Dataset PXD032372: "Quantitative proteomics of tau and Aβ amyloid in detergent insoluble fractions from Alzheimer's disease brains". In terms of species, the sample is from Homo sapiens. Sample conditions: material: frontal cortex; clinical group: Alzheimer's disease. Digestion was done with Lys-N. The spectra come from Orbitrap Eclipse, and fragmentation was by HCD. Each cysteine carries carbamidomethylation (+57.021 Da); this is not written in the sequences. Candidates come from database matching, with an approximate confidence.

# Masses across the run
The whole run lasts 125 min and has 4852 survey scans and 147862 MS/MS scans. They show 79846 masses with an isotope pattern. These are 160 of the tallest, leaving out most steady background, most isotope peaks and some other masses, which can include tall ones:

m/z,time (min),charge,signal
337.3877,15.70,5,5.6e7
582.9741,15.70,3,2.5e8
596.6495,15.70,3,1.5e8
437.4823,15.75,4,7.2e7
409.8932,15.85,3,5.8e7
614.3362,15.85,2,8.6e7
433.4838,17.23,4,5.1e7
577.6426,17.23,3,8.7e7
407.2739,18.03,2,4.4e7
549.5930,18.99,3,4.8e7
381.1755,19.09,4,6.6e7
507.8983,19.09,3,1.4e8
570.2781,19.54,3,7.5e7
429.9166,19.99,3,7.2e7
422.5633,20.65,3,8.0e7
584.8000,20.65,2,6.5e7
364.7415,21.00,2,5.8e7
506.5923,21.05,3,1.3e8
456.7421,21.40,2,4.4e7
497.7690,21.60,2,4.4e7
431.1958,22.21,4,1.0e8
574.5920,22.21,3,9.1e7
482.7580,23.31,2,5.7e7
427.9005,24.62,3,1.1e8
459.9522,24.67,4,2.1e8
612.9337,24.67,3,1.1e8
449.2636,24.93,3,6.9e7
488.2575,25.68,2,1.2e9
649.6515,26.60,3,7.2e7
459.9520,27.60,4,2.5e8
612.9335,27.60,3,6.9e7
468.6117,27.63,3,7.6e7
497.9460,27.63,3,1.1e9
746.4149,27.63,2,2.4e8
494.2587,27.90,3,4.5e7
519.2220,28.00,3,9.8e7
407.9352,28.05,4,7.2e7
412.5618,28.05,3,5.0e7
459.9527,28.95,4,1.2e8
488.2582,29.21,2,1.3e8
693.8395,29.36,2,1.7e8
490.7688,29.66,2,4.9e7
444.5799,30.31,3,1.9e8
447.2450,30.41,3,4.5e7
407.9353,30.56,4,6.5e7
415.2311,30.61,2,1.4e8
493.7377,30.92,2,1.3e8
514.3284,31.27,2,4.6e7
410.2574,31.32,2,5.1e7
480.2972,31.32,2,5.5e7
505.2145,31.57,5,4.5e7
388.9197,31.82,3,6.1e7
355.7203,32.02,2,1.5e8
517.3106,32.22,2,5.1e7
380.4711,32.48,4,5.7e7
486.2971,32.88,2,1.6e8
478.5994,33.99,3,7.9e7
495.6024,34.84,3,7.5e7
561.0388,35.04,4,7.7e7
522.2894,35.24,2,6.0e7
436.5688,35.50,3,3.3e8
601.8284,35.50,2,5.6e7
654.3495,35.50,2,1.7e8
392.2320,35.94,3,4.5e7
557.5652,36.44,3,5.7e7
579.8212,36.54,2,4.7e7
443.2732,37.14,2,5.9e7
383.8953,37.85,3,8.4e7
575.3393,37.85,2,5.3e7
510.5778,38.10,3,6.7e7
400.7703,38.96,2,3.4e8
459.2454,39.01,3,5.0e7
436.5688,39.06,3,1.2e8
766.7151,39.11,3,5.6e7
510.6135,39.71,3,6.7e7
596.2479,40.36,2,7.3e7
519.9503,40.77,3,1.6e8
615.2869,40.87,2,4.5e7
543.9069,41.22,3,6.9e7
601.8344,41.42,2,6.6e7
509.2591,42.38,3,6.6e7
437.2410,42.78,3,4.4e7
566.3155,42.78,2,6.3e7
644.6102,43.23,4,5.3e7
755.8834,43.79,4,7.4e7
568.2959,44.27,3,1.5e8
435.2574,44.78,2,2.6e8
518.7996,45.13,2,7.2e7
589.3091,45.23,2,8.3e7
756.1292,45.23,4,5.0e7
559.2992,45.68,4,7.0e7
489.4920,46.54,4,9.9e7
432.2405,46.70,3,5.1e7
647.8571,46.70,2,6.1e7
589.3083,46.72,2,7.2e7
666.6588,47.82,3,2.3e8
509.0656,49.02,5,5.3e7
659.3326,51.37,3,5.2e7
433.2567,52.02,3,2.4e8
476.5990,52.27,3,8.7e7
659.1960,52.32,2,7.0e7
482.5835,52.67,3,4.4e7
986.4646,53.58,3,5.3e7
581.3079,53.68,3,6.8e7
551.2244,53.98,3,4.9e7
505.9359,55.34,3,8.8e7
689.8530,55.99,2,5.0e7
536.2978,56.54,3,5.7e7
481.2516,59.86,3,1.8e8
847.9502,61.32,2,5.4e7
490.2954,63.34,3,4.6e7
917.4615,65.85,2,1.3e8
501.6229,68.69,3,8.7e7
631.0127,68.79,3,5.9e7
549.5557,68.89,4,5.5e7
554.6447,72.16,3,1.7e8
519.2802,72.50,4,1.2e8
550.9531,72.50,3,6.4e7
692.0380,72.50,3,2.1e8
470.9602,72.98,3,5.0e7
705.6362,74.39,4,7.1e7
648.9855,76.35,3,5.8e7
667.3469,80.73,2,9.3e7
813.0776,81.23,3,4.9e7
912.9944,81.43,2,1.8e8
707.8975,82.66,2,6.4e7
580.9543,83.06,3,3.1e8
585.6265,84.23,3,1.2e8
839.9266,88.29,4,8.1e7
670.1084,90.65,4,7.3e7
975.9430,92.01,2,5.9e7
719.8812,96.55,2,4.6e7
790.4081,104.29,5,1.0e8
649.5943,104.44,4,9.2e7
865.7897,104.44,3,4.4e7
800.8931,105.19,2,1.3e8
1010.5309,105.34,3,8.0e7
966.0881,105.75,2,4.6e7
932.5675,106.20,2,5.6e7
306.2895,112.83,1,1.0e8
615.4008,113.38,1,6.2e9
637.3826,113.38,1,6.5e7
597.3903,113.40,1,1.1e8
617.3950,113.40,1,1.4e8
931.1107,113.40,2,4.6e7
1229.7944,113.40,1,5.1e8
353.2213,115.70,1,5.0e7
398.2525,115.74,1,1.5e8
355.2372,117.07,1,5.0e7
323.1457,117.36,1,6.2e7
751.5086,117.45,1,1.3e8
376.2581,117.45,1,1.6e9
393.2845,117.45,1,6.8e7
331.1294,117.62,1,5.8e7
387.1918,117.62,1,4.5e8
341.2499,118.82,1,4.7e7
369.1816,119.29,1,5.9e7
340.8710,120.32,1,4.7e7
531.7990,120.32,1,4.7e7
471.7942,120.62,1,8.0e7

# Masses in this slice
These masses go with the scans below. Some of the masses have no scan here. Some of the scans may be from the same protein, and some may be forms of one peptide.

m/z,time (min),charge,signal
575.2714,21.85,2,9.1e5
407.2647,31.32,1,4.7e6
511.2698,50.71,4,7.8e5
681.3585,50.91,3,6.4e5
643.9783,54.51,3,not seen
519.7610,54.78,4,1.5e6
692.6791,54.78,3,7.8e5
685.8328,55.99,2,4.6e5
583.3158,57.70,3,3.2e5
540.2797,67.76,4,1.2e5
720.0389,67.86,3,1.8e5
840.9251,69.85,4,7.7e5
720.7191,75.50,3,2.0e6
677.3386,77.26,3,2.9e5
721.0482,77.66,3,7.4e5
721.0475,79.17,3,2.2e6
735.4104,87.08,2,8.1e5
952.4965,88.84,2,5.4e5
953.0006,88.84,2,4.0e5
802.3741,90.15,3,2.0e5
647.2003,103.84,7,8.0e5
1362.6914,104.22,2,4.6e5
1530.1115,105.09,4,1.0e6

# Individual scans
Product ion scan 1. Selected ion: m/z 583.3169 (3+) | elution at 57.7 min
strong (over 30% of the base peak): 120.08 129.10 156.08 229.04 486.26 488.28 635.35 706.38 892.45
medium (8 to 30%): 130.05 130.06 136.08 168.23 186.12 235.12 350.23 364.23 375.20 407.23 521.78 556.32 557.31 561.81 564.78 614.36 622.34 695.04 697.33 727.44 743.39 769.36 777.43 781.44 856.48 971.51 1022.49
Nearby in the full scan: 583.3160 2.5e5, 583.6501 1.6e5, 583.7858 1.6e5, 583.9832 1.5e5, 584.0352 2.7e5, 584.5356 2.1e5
Peptide candidates: {"KRISEIEDAAFLARE": "99%"}
Source protein: Erlin-1 (ERLIN1, O75477)
Explained peaks: 635.35 = y_5 | 120.08 = immonium F | 706.38 = y_6 | 488.28 = y_4 | 486.26 = b_8^2 | 892.45 = y_8 | 777.43 = y_7 | 375.20 = y_3 | 614.36 = b_5 | 521.78 = b_9^2 | 364.23 = b_6^2 | 727.44 = b_6 | 971.51 = b_8 | 856.48 = b_7 | 130.05 = y_1-H2O

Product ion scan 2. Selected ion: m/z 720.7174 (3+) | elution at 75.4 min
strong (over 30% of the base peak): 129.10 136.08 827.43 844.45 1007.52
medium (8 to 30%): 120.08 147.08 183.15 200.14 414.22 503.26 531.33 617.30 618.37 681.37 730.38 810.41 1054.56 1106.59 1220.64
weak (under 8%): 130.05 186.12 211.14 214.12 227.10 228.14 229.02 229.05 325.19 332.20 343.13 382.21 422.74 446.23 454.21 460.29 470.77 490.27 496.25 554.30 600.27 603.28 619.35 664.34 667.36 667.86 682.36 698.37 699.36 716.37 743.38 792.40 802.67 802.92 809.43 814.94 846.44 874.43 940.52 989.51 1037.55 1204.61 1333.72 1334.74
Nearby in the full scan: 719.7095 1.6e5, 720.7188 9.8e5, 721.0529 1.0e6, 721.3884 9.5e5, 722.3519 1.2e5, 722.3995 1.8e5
Peptide candidates: {"KAFLASPEYVNLPINGNGKQ": "99%"}
Source protein: Glutathione S-transferase P (GSTP1, P09211)
Explained peaks: 827.43 = y_8 | 1007.52 = b_9 | 844.45 = b_8 | 136.08 = immonium Y | 1220.64 = b_11 | 617.30 = y_6 | 414.22 = y_8^2 | 810.41 = y_8-NH3 | 1106.59 = b_10 | 618.37 = b_6 | 183.15 = int(LP-CO) | 503.26 = y_5 | 531.33 = b_5 | 730.38 = y_7 | 1054.56 = y_10 | 147.08 = y_1 | 200.14 = b_2 | 120.08 = immonium F | 211.14 = int(LP) | 1333.72 = b_12 | 214.12 = int(VN) | 332.20 = y_3 | 667.36 = b_12^2 | 600.27 = y_6-NH3 | 940.52 = y_9 | 989.51 = b_9-H2O | 603.28 = int(PEYVN) | 227.10 = int(PE) | 325.19 = int(NLP) | 130.05 = y_1-NH3 | 382.21 = int(PING) | 470.77 = y_9^2 | 446.23 = y_4 | 228.14 = int(NL) | 490.27 = int(YVNL) | 343.13 = int(NGNG) | 186.12 = int(GK) | 1037.55 = y_10-NH3 | 460.29 = b_4 | 496.25 = int(PINGN) | 422.74 = b_8^2

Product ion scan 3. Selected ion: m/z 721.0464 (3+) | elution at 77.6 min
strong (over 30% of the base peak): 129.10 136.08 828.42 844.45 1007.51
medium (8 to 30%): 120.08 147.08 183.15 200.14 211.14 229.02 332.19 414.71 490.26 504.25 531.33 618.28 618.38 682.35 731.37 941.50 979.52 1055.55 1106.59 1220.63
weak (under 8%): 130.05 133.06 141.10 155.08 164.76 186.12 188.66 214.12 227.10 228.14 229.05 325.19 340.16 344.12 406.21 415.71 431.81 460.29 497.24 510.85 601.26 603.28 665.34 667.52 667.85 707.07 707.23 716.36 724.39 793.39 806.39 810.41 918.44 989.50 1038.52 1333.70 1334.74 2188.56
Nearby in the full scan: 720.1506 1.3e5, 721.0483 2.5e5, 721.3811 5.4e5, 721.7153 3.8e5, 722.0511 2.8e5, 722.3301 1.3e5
Compared with scan 2, this peptide measures about 0.99 Da heavier. The peaks in common include scan 2's b_5, b_8, b_9, b_10, b_11, b_12, y_1 and y_3. Moved by the same mass, divided by the ion's charge: scan 2's y_5 to 504.25, y_6 to 618.28, y_7 to 731.37, y_8 to 828.42, y_8^2 to 414.71.
Peptide candidates: {"KAFLASPEYVNLPINGN[+0.9840]GKQ": "95%"}
Source protein: Glutathione S-transferase P (GSTP1, P09211)
Explained peaks: 828.42 = y_8 | 136.08 = immonium Y | 1007.51 = b_9 | 844.45 = b_8 | 1220.63 = b_11 | 618.28 = y_6 | 414.71 = y_8^2 | 120.08 = immonium F | 183.15 = int(LP-CO) | 1106.59 = b_10 | 1055.55 = y_10 | 504.25 = y_5 | 147.08 = y_1 | 531.33 = b_5 | 731.37 = y_7 | 941.50 = y_9 | 200.14 = b_2 | 332.19 = y_3 | 490.26 = int(YVNL) | 211.14 = int(LP) | 979.52 = a_9 | 130.05 = y_1-NH3 | 601.26 = y_6-NH3 | 1333.70 = b_12 | 716.36 = int(PEYVNL) | 186.12 = int(GK) | 497.24 = int(PINGN[+0.9840]) | 325.19 = int(NLP) | 1038.52 = y_10-NH3 | 227.10 = int(PE) | 460.29 = b_4 | 214.12 = int(VN) | 989.50 = b_9-H2O | 228.14 = int(NL) | 344.12 = int(NGN[+0.9840]G) | 603.28 = int(PEYVN)

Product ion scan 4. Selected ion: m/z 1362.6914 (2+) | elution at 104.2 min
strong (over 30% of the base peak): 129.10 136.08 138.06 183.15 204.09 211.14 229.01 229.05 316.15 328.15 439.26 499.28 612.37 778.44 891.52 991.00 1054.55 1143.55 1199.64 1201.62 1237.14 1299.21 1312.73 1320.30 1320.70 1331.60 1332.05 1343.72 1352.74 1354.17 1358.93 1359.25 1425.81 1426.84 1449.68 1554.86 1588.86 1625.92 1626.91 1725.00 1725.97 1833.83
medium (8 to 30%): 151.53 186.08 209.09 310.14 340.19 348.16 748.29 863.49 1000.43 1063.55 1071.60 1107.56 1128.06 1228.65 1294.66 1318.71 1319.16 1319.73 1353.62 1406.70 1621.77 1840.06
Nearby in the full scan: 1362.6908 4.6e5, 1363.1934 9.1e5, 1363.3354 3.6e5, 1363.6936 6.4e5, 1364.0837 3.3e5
Peptide candidates: {"KQEIIKTTEQLIEAVNNGDFEAYA": "90%"}
Source protein: Calcium/calmodulin-dependent protein kinase type II subunit beta (CAMK2B, Q13554)
Explained peaks: 1425.81 = b_12 | 1312.73 = b_11 | 1554.86 = b_13 | 1354.17 = precursor-NH3^2 | 612.37 = b_5 | 1626.91 = b_14 isotope | 1725.00 = b_15 | 1199.64 = b_10 | 1625.92 = b_14 | 136.08 = immonium Y | 1054.55 = b_19-NH3^2 | 499.28 = b_4 | 1071.60 = b_9 | 348.16 = int(FEA) | 1128.06 = b_20-NH3^2

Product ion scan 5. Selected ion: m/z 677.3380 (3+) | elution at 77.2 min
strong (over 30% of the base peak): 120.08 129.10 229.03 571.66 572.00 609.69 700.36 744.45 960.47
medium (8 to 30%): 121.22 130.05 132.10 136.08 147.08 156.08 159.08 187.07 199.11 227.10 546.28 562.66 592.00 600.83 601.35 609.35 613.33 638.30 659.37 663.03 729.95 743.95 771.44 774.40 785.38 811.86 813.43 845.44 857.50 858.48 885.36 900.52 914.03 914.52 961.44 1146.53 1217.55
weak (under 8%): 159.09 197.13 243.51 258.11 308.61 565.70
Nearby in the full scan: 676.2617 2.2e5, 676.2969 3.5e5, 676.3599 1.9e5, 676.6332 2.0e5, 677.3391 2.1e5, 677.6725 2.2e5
Peptide candidates: {"KAEAAASALADADADLEERL": "90%"}
Source protein: Charged multivesicular body protein 2a (CHMP2A, O43633)
Explained peaks: 700.36 = b_8 | 960.47 = y_8 | 774.40 = y_6 | 845.44 = y_7 | 659.37 = y_5 | 813.43 = b_9 | 1146.53 = y_10 | 546.28 = y_4 | 1217.55 = y_11 | 132.10 = y_1 | 258.11 = int(ADA)

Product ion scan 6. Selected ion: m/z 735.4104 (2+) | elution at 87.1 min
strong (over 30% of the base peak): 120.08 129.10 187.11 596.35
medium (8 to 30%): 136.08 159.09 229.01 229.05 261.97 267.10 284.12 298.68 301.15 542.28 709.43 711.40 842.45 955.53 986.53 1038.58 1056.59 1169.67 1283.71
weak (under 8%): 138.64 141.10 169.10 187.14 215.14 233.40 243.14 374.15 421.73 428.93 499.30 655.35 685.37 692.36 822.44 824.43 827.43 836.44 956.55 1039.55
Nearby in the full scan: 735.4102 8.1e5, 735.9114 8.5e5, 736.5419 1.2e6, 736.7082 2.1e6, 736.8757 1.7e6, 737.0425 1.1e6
Peptide candidates: {"KNLINQMLTINPA": "99%"}
Source protein: Calcium/calmodulin-dependent protein kinase type II subunit beta (CAMK2B, Q13554) (or a close relative)
Explained peaks: 187.11 = y_2 | 842.45 = b_7 | 955.53 = b_8 | 1038.58 = b_9-H2O | 301.15 = y_3 | 1056.59 = b_9 | 711.40 = b_6 | 1283.71 = b_11 | 1169.67 = b_10 | 284.12 = y_3-NH3 | 824.43 = b_7-H2O | 187.14 = int(LT-CO) | 1039.55 = b_9-NH3 | 215.14 = int(LT) | 169.10 = y_2-H2O | 374.15 = int(NQM) | 421.73 = b_7^2
Probable second peptide in the scan: KGYLGPEQLPDCLKGCDVVVIPAGVPR, charge 4, m/z 735.14; its peaks: 499.30 = y_5 | 596.35 = y_6 | 709.43 = y_7 | 986.53 = b_9

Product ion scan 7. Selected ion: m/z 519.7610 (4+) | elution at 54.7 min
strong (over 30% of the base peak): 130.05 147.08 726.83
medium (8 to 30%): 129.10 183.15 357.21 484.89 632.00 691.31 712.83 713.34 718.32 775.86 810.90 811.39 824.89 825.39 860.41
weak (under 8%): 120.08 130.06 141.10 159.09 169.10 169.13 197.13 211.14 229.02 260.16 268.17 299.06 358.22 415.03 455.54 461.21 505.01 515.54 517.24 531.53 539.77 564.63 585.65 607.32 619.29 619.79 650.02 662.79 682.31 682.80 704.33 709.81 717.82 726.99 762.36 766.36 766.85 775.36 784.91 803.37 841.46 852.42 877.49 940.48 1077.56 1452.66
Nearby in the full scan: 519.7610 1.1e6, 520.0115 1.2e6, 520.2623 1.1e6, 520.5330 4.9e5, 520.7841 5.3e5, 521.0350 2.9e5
Peptide candidates: {"KWQNVHFHCSGAPVAPLQ": "99%"}
Source protein: Calcium/calmodulin-dependent protein kinase type II subunit beta (CAMK2B, Q13554)
Explained peaks: 726.83 = b_12^2 | 147.08 = y_1 | 130.05 = y_1-NH3 | 825.39 = b_14^2 isotope | 691.31 = b_11^2 | 824.89 = b_14^2 | 183.15 = int(PL-CO) | 357.21 = y_3 | 484.89 = b_12^3 | 718.32 = b_12-NH3^2 | 860.41 = b_15^2 | 775.86 = b_13^2 isotope | 775.36 = b_13^2 | 211.14 = int(PL) | 682.31 = b_11-H2O^2 | 169.13 = int(PV-CO) | 141.10 = int(AP-CO) | 461.21 = b_11^3 | 717.82 = b_12-H2O^2 | 159.09 = immonium W | 260.16 = y_2 | 268.17 = int(APV) | 120.08 = immonium F | 682.80 = b_11-NH3^2 | 1452.66 = b_12 | 662.79 = b_10^2 | 619.79 = b_9^2 isotope | 197.13 = int(PV) | 169.10 = int(AP) | 619.29 = b_9^2 | 766.85 = b_13-NH3^2 | 1077.56 = b_8 | 940.48 = b_7 | 766.36 = b_13-H2O^2 | 517.24 = b_13^3

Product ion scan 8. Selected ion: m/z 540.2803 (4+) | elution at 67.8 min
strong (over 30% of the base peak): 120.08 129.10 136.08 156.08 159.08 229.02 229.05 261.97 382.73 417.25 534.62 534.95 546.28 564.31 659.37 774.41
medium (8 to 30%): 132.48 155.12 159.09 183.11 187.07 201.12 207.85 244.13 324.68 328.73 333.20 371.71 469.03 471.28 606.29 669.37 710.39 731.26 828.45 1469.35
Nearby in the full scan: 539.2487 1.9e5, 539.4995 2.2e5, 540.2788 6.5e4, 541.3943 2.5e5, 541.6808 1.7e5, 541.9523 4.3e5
Against scan 5, the neutral mass is about 128.10 Da heavier. Recurring here: scan 5's y_4, y_5 and y_6. Shifted by that mass: that scan's b_8 to 828.45 (b_9 here).
Peptide candidates: {"KKAEAAASALADADADLEERL": "90%"}
Source protein: Charged multivesicular body protein 2a (CHMP2A, O43633)
Explained peaks: 546.28 = y_4 | 129.10 = b_2^2 | 774.41 = y_6 | 564.31 = b_12^2 | 659.37 = y_5 | 417.25 = y_3 | 828.45 = b_9 | 471.28 = b_10^2

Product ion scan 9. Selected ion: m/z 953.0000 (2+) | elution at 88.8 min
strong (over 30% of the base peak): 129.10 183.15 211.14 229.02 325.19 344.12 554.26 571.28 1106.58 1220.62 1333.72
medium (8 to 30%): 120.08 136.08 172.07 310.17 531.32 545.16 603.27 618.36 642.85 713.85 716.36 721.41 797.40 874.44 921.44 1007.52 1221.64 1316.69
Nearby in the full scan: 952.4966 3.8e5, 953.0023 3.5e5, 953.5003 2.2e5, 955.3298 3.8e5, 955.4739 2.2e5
Peptide candidates: {"KAFLASPEYVNLPINGNG with an M+1 precursor": "90%"}
Source protein: Glutathione S-transferase P (GSTP1, P09211)
Explained peaks: 571.28 = y_6 | 1333.72 = b_12 | 554.26 = y_6-NH3 | 325.19 = int(NLP) | 1220.62 = b_11 | 183.15 = int(LP-CO) | 211.14 = int(LP) | 1106.58 = b_10 | 344.12 = y_4-NH3 | 1007.52 = b_9 | 618.36 = b_6 | 716.36 = int(PEYVNL) | 172.07 = y_2-H2O | 1316.69 = b_12-NH3 | 531.32 = b_5 | 120.08 = immonium F | 136.08 = immonium Y

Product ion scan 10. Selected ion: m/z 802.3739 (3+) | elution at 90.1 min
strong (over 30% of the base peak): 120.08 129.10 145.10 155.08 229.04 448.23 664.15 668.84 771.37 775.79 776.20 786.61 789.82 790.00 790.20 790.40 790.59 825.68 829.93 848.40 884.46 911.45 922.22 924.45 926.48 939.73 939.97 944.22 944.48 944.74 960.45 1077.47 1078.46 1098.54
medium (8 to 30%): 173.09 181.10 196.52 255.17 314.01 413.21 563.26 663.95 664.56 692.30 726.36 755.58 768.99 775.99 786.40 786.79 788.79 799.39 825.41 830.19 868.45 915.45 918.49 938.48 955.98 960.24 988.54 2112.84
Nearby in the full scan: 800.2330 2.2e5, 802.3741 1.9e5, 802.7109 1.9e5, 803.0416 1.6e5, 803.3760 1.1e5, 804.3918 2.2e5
Peptide candidates: {"KDQQEAALVDMVNDGVEDLRC": "90%"}
Source protein: Glutathione S-transferase P (GSTP1, P09211)
Explained peaks: 848.40 = y_7 | 1077.47 = y_9 | 771.37 = b_7 | 448.23 = y_3 | 884.46 = b_8 | 1098.54 = b_10 | 692.30 = y_5 | 563.26 = y_4

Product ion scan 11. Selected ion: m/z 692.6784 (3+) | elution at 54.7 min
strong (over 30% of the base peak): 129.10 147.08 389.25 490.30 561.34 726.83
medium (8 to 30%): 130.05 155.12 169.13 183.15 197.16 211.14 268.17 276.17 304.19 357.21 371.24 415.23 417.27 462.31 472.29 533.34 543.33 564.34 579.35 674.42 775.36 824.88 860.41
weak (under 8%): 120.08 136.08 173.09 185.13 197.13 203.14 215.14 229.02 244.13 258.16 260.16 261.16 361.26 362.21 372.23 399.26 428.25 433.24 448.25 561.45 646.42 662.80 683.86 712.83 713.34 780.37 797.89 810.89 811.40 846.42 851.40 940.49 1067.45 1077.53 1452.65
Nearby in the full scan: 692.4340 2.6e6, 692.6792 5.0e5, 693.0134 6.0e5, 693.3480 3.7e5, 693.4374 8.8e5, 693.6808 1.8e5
Same neutral mass as scan 7, in a different charge state and at about the same time. Recurring here: scan 7's b_12, b_12^2, b_13^2, b_14^2, b_15^2, y_1, y_2 and y_3.
Peptide candidates: {"KWQNVHFHCSGAPVAPLQ": "99%"}
Source protein: Calcium/calmodulin-dependent protein kinase type II subunit beta (CAMK2B, Q13554)
Explained peaks: 726.83 = b_12^2 | 147.08 = y_1 | 357.21 = y_3 | 860.41 = b_15^2 | 130.05 = y_1-NH3 | 824.88 = b_14^2 | 775.36 = b_13^2 | 268.17 = int(APV) | 120.08 = immonium F | 260.16 = y_2 | 1452.65 = b_12 | 662.80 = b_10^2 | 851.40 = b_15-H2O^2 | 428.25 = y_4 | 1077.53 = b_8

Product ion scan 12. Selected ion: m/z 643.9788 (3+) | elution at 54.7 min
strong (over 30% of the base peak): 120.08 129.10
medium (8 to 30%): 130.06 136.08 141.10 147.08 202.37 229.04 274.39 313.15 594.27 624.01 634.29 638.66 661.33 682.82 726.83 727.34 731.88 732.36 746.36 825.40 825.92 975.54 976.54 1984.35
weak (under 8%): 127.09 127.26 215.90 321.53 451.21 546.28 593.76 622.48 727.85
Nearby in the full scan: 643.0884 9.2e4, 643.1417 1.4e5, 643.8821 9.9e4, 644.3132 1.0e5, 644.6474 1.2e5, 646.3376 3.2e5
Peptide candidates: unassigned

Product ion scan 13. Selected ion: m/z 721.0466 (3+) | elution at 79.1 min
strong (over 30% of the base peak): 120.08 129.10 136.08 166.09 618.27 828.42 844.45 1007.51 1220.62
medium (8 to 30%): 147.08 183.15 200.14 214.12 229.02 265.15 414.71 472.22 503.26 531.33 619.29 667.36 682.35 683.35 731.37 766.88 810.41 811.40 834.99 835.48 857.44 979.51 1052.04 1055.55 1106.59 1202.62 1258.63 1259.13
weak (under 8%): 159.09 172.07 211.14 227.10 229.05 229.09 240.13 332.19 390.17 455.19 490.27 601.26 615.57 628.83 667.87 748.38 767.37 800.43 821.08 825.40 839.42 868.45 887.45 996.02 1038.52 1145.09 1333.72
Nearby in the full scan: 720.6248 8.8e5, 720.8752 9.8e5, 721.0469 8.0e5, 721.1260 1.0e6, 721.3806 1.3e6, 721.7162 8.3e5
The same precursor as scan 3. A modification may sit on another residue here, which would move the fragments between the two sites. The peaks in common include scan 3's b_11, b_12, y_1, y_3, y_7, y_8, y_8^2 and y_10.
Peptide candidates: {"KAFLASPEYVNLPIN[+0.9840]GNGKQ": "95%"}
Source protein: Glutathione S-transferase P (GSTP1, P09211)
Explained peaks: 828.42 = y_8 | 120.08 = immonium F | 1007.51 = b_9 | 136.08 = immonium Y | 844.45 = b_8 | 1220.62 = b_11 | 414.71 = y_8^2 | 1106.59 = b_10 | 183.15 = int(LP-CO) | 811.40 = y_8-NH3 | 731.37 = y_7 | 503.26 = y_5 | 667.36 = b_12^2 | 200.14 = b_2 | 214.12 = int(VN) | 531.33 = b_5 | 1055.55 = y_10 | 1202.62 = b_11-H2O | 147.08 = y_1 | 1333.72 = b_12 | 227.10 = int(PE) | 490.27 = int(YVNL) | 332.19 = y_3 | 601.26 = y_6-NH3 | 211.14 = int(LP) | 172.07 = int(GN) | 1038.52 = y_10-NH3 | 229.09 = int(GNG) | 390.17 = int(PEY)

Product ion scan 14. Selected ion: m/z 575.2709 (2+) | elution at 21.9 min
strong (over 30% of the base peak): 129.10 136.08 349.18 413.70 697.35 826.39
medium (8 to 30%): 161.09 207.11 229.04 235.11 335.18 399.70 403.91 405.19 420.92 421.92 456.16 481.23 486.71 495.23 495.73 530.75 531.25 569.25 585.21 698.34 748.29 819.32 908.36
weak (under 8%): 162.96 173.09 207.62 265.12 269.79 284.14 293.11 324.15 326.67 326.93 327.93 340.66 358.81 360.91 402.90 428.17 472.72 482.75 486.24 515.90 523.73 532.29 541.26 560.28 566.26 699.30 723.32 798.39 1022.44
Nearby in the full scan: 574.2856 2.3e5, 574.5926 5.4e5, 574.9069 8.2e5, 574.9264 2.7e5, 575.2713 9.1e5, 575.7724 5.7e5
Peptide candidates: {"KLCTGHEYAA": "99%"}
Source protein: Calcium/calmodulin-dependent protein kinase type II subunit beta (CAMK2B, Q13554)
Explained peaks: 413.70 = b_7^2 | 349.18 = b_6^2 | 136.08 = immonium Y | 826.39 = b_7 | 697.35 = b_6 | 495.23 = b_8^2 | 235.11 = int(YA) | 161.09 = y_2 | 207.11 = int(YA-CO) | 405.19 = b_7-NH3^2 | 530.75 = b_9^2 | 908.36 = y_8 | 486.71 = b_8-NH3^2 | 293.11 = int(EY) | 486.24 = b_4-NH3 | 324.15 = y_3 | 798.39 = a_7 | 340.66 = b_6-NH3^2 | 566.26 = precursor-H2O^2 | 265.12 = int(EY-CO)

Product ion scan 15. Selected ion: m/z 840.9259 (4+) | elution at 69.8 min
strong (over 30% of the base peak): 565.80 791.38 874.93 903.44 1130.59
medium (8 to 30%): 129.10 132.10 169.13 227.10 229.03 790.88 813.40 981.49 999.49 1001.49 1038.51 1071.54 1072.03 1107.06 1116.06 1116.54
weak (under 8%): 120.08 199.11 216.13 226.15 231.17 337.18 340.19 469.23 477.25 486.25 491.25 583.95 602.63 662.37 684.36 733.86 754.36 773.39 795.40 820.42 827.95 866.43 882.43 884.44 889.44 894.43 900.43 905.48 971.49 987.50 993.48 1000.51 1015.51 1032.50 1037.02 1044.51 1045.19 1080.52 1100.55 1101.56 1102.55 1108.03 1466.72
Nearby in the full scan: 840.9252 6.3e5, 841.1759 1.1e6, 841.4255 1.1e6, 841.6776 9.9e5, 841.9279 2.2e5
Peptide candidates: {"KSEEETSPLVTHQNPAGPVASAPELESKESVL": "90%"}
Source protein: Neutral amino acid transporter A (SLC1A4, P43007)
Explained peaks: 903.44 = b_17^2 | 1130.59 = y_10 | 791.38 = b_14^2 isotope | 565.80 = y_10^2 | 874.93 = b_16^2 | 790.88 = b_14^2 | 1001.49 = b_9 | 1072.03 = b_21-NH3^2 | 1116.06 = b_22^2 | 227.10 = int(PE) | 132.10 = y_1 | 1107.06 = b_22-H2O^2 | 900.43 = b_26^3 | 662.37 = y_6 | 1037.02 = b_20^2 | 773.39 = y_7-H2O | 733.86 = b_13^2 | 684.36 = int(PELESK) | 1080.52 = b_21^2 | 602.63 = b_17^3 | 469.23 = int(PELE) | 199.11 = b_2-NH3 | 1102.55 = b_10 2nd isotope | 231.17 = y_2 | 894.43 = b_17-H2O^2 | 1466.72 = b_13 | 1101.56 = b_10 isotope | 340.19 = int(PEL) | 216.13 = b_2 | 1100.55 = b_10

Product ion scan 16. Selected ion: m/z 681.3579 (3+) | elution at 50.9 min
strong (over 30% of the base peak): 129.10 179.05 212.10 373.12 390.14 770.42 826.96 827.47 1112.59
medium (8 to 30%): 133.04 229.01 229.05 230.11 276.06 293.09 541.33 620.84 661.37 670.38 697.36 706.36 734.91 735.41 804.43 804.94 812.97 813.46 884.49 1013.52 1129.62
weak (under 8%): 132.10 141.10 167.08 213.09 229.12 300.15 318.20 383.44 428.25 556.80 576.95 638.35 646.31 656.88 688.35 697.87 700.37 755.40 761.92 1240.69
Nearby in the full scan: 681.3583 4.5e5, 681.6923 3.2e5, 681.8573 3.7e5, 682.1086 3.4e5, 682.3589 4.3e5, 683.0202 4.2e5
Peptide candidates: {"KKGEQELAEVKVEAIPNC": "99%"}
Source protein: Neutral amino acid transporter A (SLC1A4, P43007)
Explained peaks: 390.14 = y_3 | 129.10 = b_2^2 | 373.12 = y_3-NH3 | 212.10 = int(PN) | 770.42 = b_14^2 | 1112.59 = b_10 | 827.47 = b_15^2 isotope | 179.05 = y_1 | 826.96 = b_15^2 | 293.09 = y_2 | 1013.52 = b_9 | 884.49 = b_8 | 133.04 = immonium C(cam) | 620.84 = b_11^2 | 670.38 = b_12^2 | 735.41 = b_13^2 isotope | 734.91 = b_13^2 | 276.06 = y_2-NH3 | 661.37 = b_12-H2O^2 | 428.25 = int(AEVK) | 1240.69 = b_11 | 300.15 = int(AEV) | 700.37 = b_6 | 556.80 = b_10^2 | 229.12 = int(EV)

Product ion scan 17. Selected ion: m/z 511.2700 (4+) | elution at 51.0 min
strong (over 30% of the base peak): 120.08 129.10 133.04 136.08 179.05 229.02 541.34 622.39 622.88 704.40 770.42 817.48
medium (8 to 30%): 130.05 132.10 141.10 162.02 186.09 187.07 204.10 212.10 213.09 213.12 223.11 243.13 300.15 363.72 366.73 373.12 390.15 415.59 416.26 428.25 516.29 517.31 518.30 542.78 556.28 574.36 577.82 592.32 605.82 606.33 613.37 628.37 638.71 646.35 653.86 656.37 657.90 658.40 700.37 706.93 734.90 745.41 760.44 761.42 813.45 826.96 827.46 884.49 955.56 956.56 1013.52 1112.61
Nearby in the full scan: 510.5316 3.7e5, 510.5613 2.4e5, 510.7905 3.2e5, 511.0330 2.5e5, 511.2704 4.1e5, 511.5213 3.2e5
Same neutral mass as scan 16, at another charge and at about the same time. Recurring here: scan 16's b_8, b_9, b_10, b_13^2, b_14^2, b_15^2, y_1 and y_3.
Peptide candidates: {"KKGEQELAEVKVEAIPNC": "99%"}
Source protein: Neutral amino acid transporter A (SLC1A4, P43007)
Explained peaks: 770.42 = b_14^2 | 129.10 = b_2^2 | 179.05 = y_1 | 133.04 = immonium C(cam) | 1112.61 = b_10 | 373.12 = y_3-NH3 | 390.15 = y_3 | 761.42 = b_14-H2O^2 | 428.25 = int(AEVK) | 1013.52 = b_9 | 700.37 = b_6 | 300.15 = int(AEV) | 813.45 = b_7 | 826.96 = b_15^2 | 884.49 = b_8 | 734.90 = b_13^2
Probable second peptide in the scan: KHLEINPDHPIVETLRQ, charge 4, m/z 510.53; its peaks: 416.26 = y_3 | 517.31 = y_4 | 646.35 = y_5 | 955.56 = y_8

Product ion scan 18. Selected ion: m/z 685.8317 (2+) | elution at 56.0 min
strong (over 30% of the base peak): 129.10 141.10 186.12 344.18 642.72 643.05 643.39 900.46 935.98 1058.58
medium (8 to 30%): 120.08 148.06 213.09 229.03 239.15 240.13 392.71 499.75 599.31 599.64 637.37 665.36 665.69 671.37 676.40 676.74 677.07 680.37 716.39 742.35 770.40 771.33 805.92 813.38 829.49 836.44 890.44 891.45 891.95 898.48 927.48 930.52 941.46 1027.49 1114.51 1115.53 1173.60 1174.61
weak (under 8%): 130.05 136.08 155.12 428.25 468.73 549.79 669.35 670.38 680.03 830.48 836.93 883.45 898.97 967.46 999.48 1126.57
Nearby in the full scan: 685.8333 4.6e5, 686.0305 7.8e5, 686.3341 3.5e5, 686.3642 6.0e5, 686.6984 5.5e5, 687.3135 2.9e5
Peptide candidates: {"KQFEDELHPDL": "90%"}
Source protein: Peptidyl-prolyl cis-trans isomerase-like 1 (PPIL1, Q9Y3C6)
Explained peaks: 344.18 = y_3 | 1027.49 = b_8 | 239.15 = b_2-H2O | 240.13 = b_2-NH3 | 1114.51 = y_9 | 120.08 = immonium F | 890.44 = b_7 | 999.48 = a_8

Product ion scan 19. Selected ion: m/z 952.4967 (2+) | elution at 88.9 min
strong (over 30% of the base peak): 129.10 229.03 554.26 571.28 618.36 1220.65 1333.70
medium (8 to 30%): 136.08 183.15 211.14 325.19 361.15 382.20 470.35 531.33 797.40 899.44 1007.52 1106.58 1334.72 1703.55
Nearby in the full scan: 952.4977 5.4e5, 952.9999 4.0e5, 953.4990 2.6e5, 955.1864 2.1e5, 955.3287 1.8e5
Relative to scan 2, the neutral mass is about 256.15 Da lighter. The peaks in common include that scan's b_5, b_6, b_9, b_10, b_11 and b_12. Moved by the same mass: scan 2's y_6 to 361.15 (y_4 here), y_8 to 571.28 (y_6 here).
Peptide candidates: {"KAFLASPEYVNLPINGNG": "90%"}
Source protein: Glutathione S-transferase P (GSTP1, P09211)
Explained peaks: 571.28 = y_6 | 1333.70 = b_12 | 618.36 = b_6 | 554.26 = y_6-NH3 | 1220.65 = b_11 | 1007.52 = b_9 | 325.19 = int(NLP) | 531.33 = b_5 | 1106.58 = b_10 | 183.15 = int(LP-CO) | 211.14 = int(LP) | 361.15 = y_4 | 136.08 = immonium Y

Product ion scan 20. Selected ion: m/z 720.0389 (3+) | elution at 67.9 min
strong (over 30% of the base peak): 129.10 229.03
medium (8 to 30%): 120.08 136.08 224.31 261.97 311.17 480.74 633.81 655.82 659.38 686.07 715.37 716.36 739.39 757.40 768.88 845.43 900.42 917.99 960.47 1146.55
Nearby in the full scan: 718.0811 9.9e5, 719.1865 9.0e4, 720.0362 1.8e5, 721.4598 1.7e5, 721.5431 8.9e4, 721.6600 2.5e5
Relative to scan 5, this peptide measures about 128.10 Da heavier. Shared peaks include that scan's y_5, y_7 and y_8.
Peptide candidates: {"KKAEAAASALADADADLEERL": "60%"}
Source protein: Charged multivesicular body protein 2a (CHMP2A, O43633), if the peptide is right
Explained peaks: 129.10 = b_2^2 | 659.38 = y_5 | 960.47 = y_8 | 845.43 = y_7 | 480.74 = y_8^2

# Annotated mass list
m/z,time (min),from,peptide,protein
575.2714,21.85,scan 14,KLCTGHEYAA,CAMK2B
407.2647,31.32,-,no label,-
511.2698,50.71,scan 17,KKGEQELAEVKVEAIPNC,SLC1A4
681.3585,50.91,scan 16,KKGEQELAEVKVEAIPNC,SLC1A4
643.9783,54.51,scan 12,no label,-
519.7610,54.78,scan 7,KWQNVHFHCSGAPVAPLQ,CAMK2B
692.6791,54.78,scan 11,KWQNVHFHCSGAPVAPLQ,CAMK2B
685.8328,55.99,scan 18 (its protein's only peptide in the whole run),KQFEDELHPDL,PPIL1 (rests on one peptide)
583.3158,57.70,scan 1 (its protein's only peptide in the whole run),KRISEIEDAAFLARE,ERLIN1 (rests on one peptide)
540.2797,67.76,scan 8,KKAEAAASALADADADLEERL,CHMP2A
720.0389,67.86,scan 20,KKAEAAASALADADADLEERL (uncertain),"CHMP2A, if the peptide is right"
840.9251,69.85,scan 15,KSEEETSPLVTHQNPAGPVASAPELESKESVL,SLC1A4
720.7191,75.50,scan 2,KAFLASPEYVNLPINGNGKQ,GSTP1
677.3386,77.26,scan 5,KAEAAASALADADADLEERL,CHMP2A
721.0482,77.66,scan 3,KAFLASPEYVNLPINGN[+0.9840]GKQ,GSTP1
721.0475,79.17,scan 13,KAFLASPEYVNLPIN[+0.9840]GNGKQ,GSTP1
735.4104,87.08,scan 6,KNLINQMLTINPA,CAMK2B (or a close relative)
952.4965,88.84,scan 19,KAFLASPEYVNLPINGNG,GSTP1
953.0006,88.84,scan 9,KAFLASPEYVNLPINGNG with an M+1 precursor,GSTP1
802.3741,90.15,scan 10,KDQQEAALVDMVNDGVEDLRC,GSTP1
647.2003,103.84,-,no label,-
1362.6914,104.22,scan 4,KQEIIKTTEQLIEAVNNGDFEAYA,CAMK2B
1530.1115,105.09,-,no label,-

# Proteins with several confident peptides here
- Scans 2, 3, 9, 10, 13 and 19: 3 peptides of Glutathione S-transferase P (GSTP1, P09211). These scans cover residues 82-102 and 191-210 of its 210 residues.
- Scans 4, 6, 7, 11 and 14: 4 peptides of Calcium/calmodulin-dependent protein kinase type II subunit beta (CAMK2B, Q13554). These scans cover residues 33-42, 246-258, 535-558 and 649-666 of its 666 residues. 1 of the peptides could also come from a close relative.
- Scans 5 and 8: 2 peptides of Charged multivesicular body protein 2a (CHMP2A, O43633). These scans cover residues 196-216 of its 222 residues. Scan 20 may belong here too.
- Scans 15, 16 and 17: 2 peptides of Neutral amino acid transporter A (SLC1A4, P43007). These scans cover residues 483-532 of its 532 residues.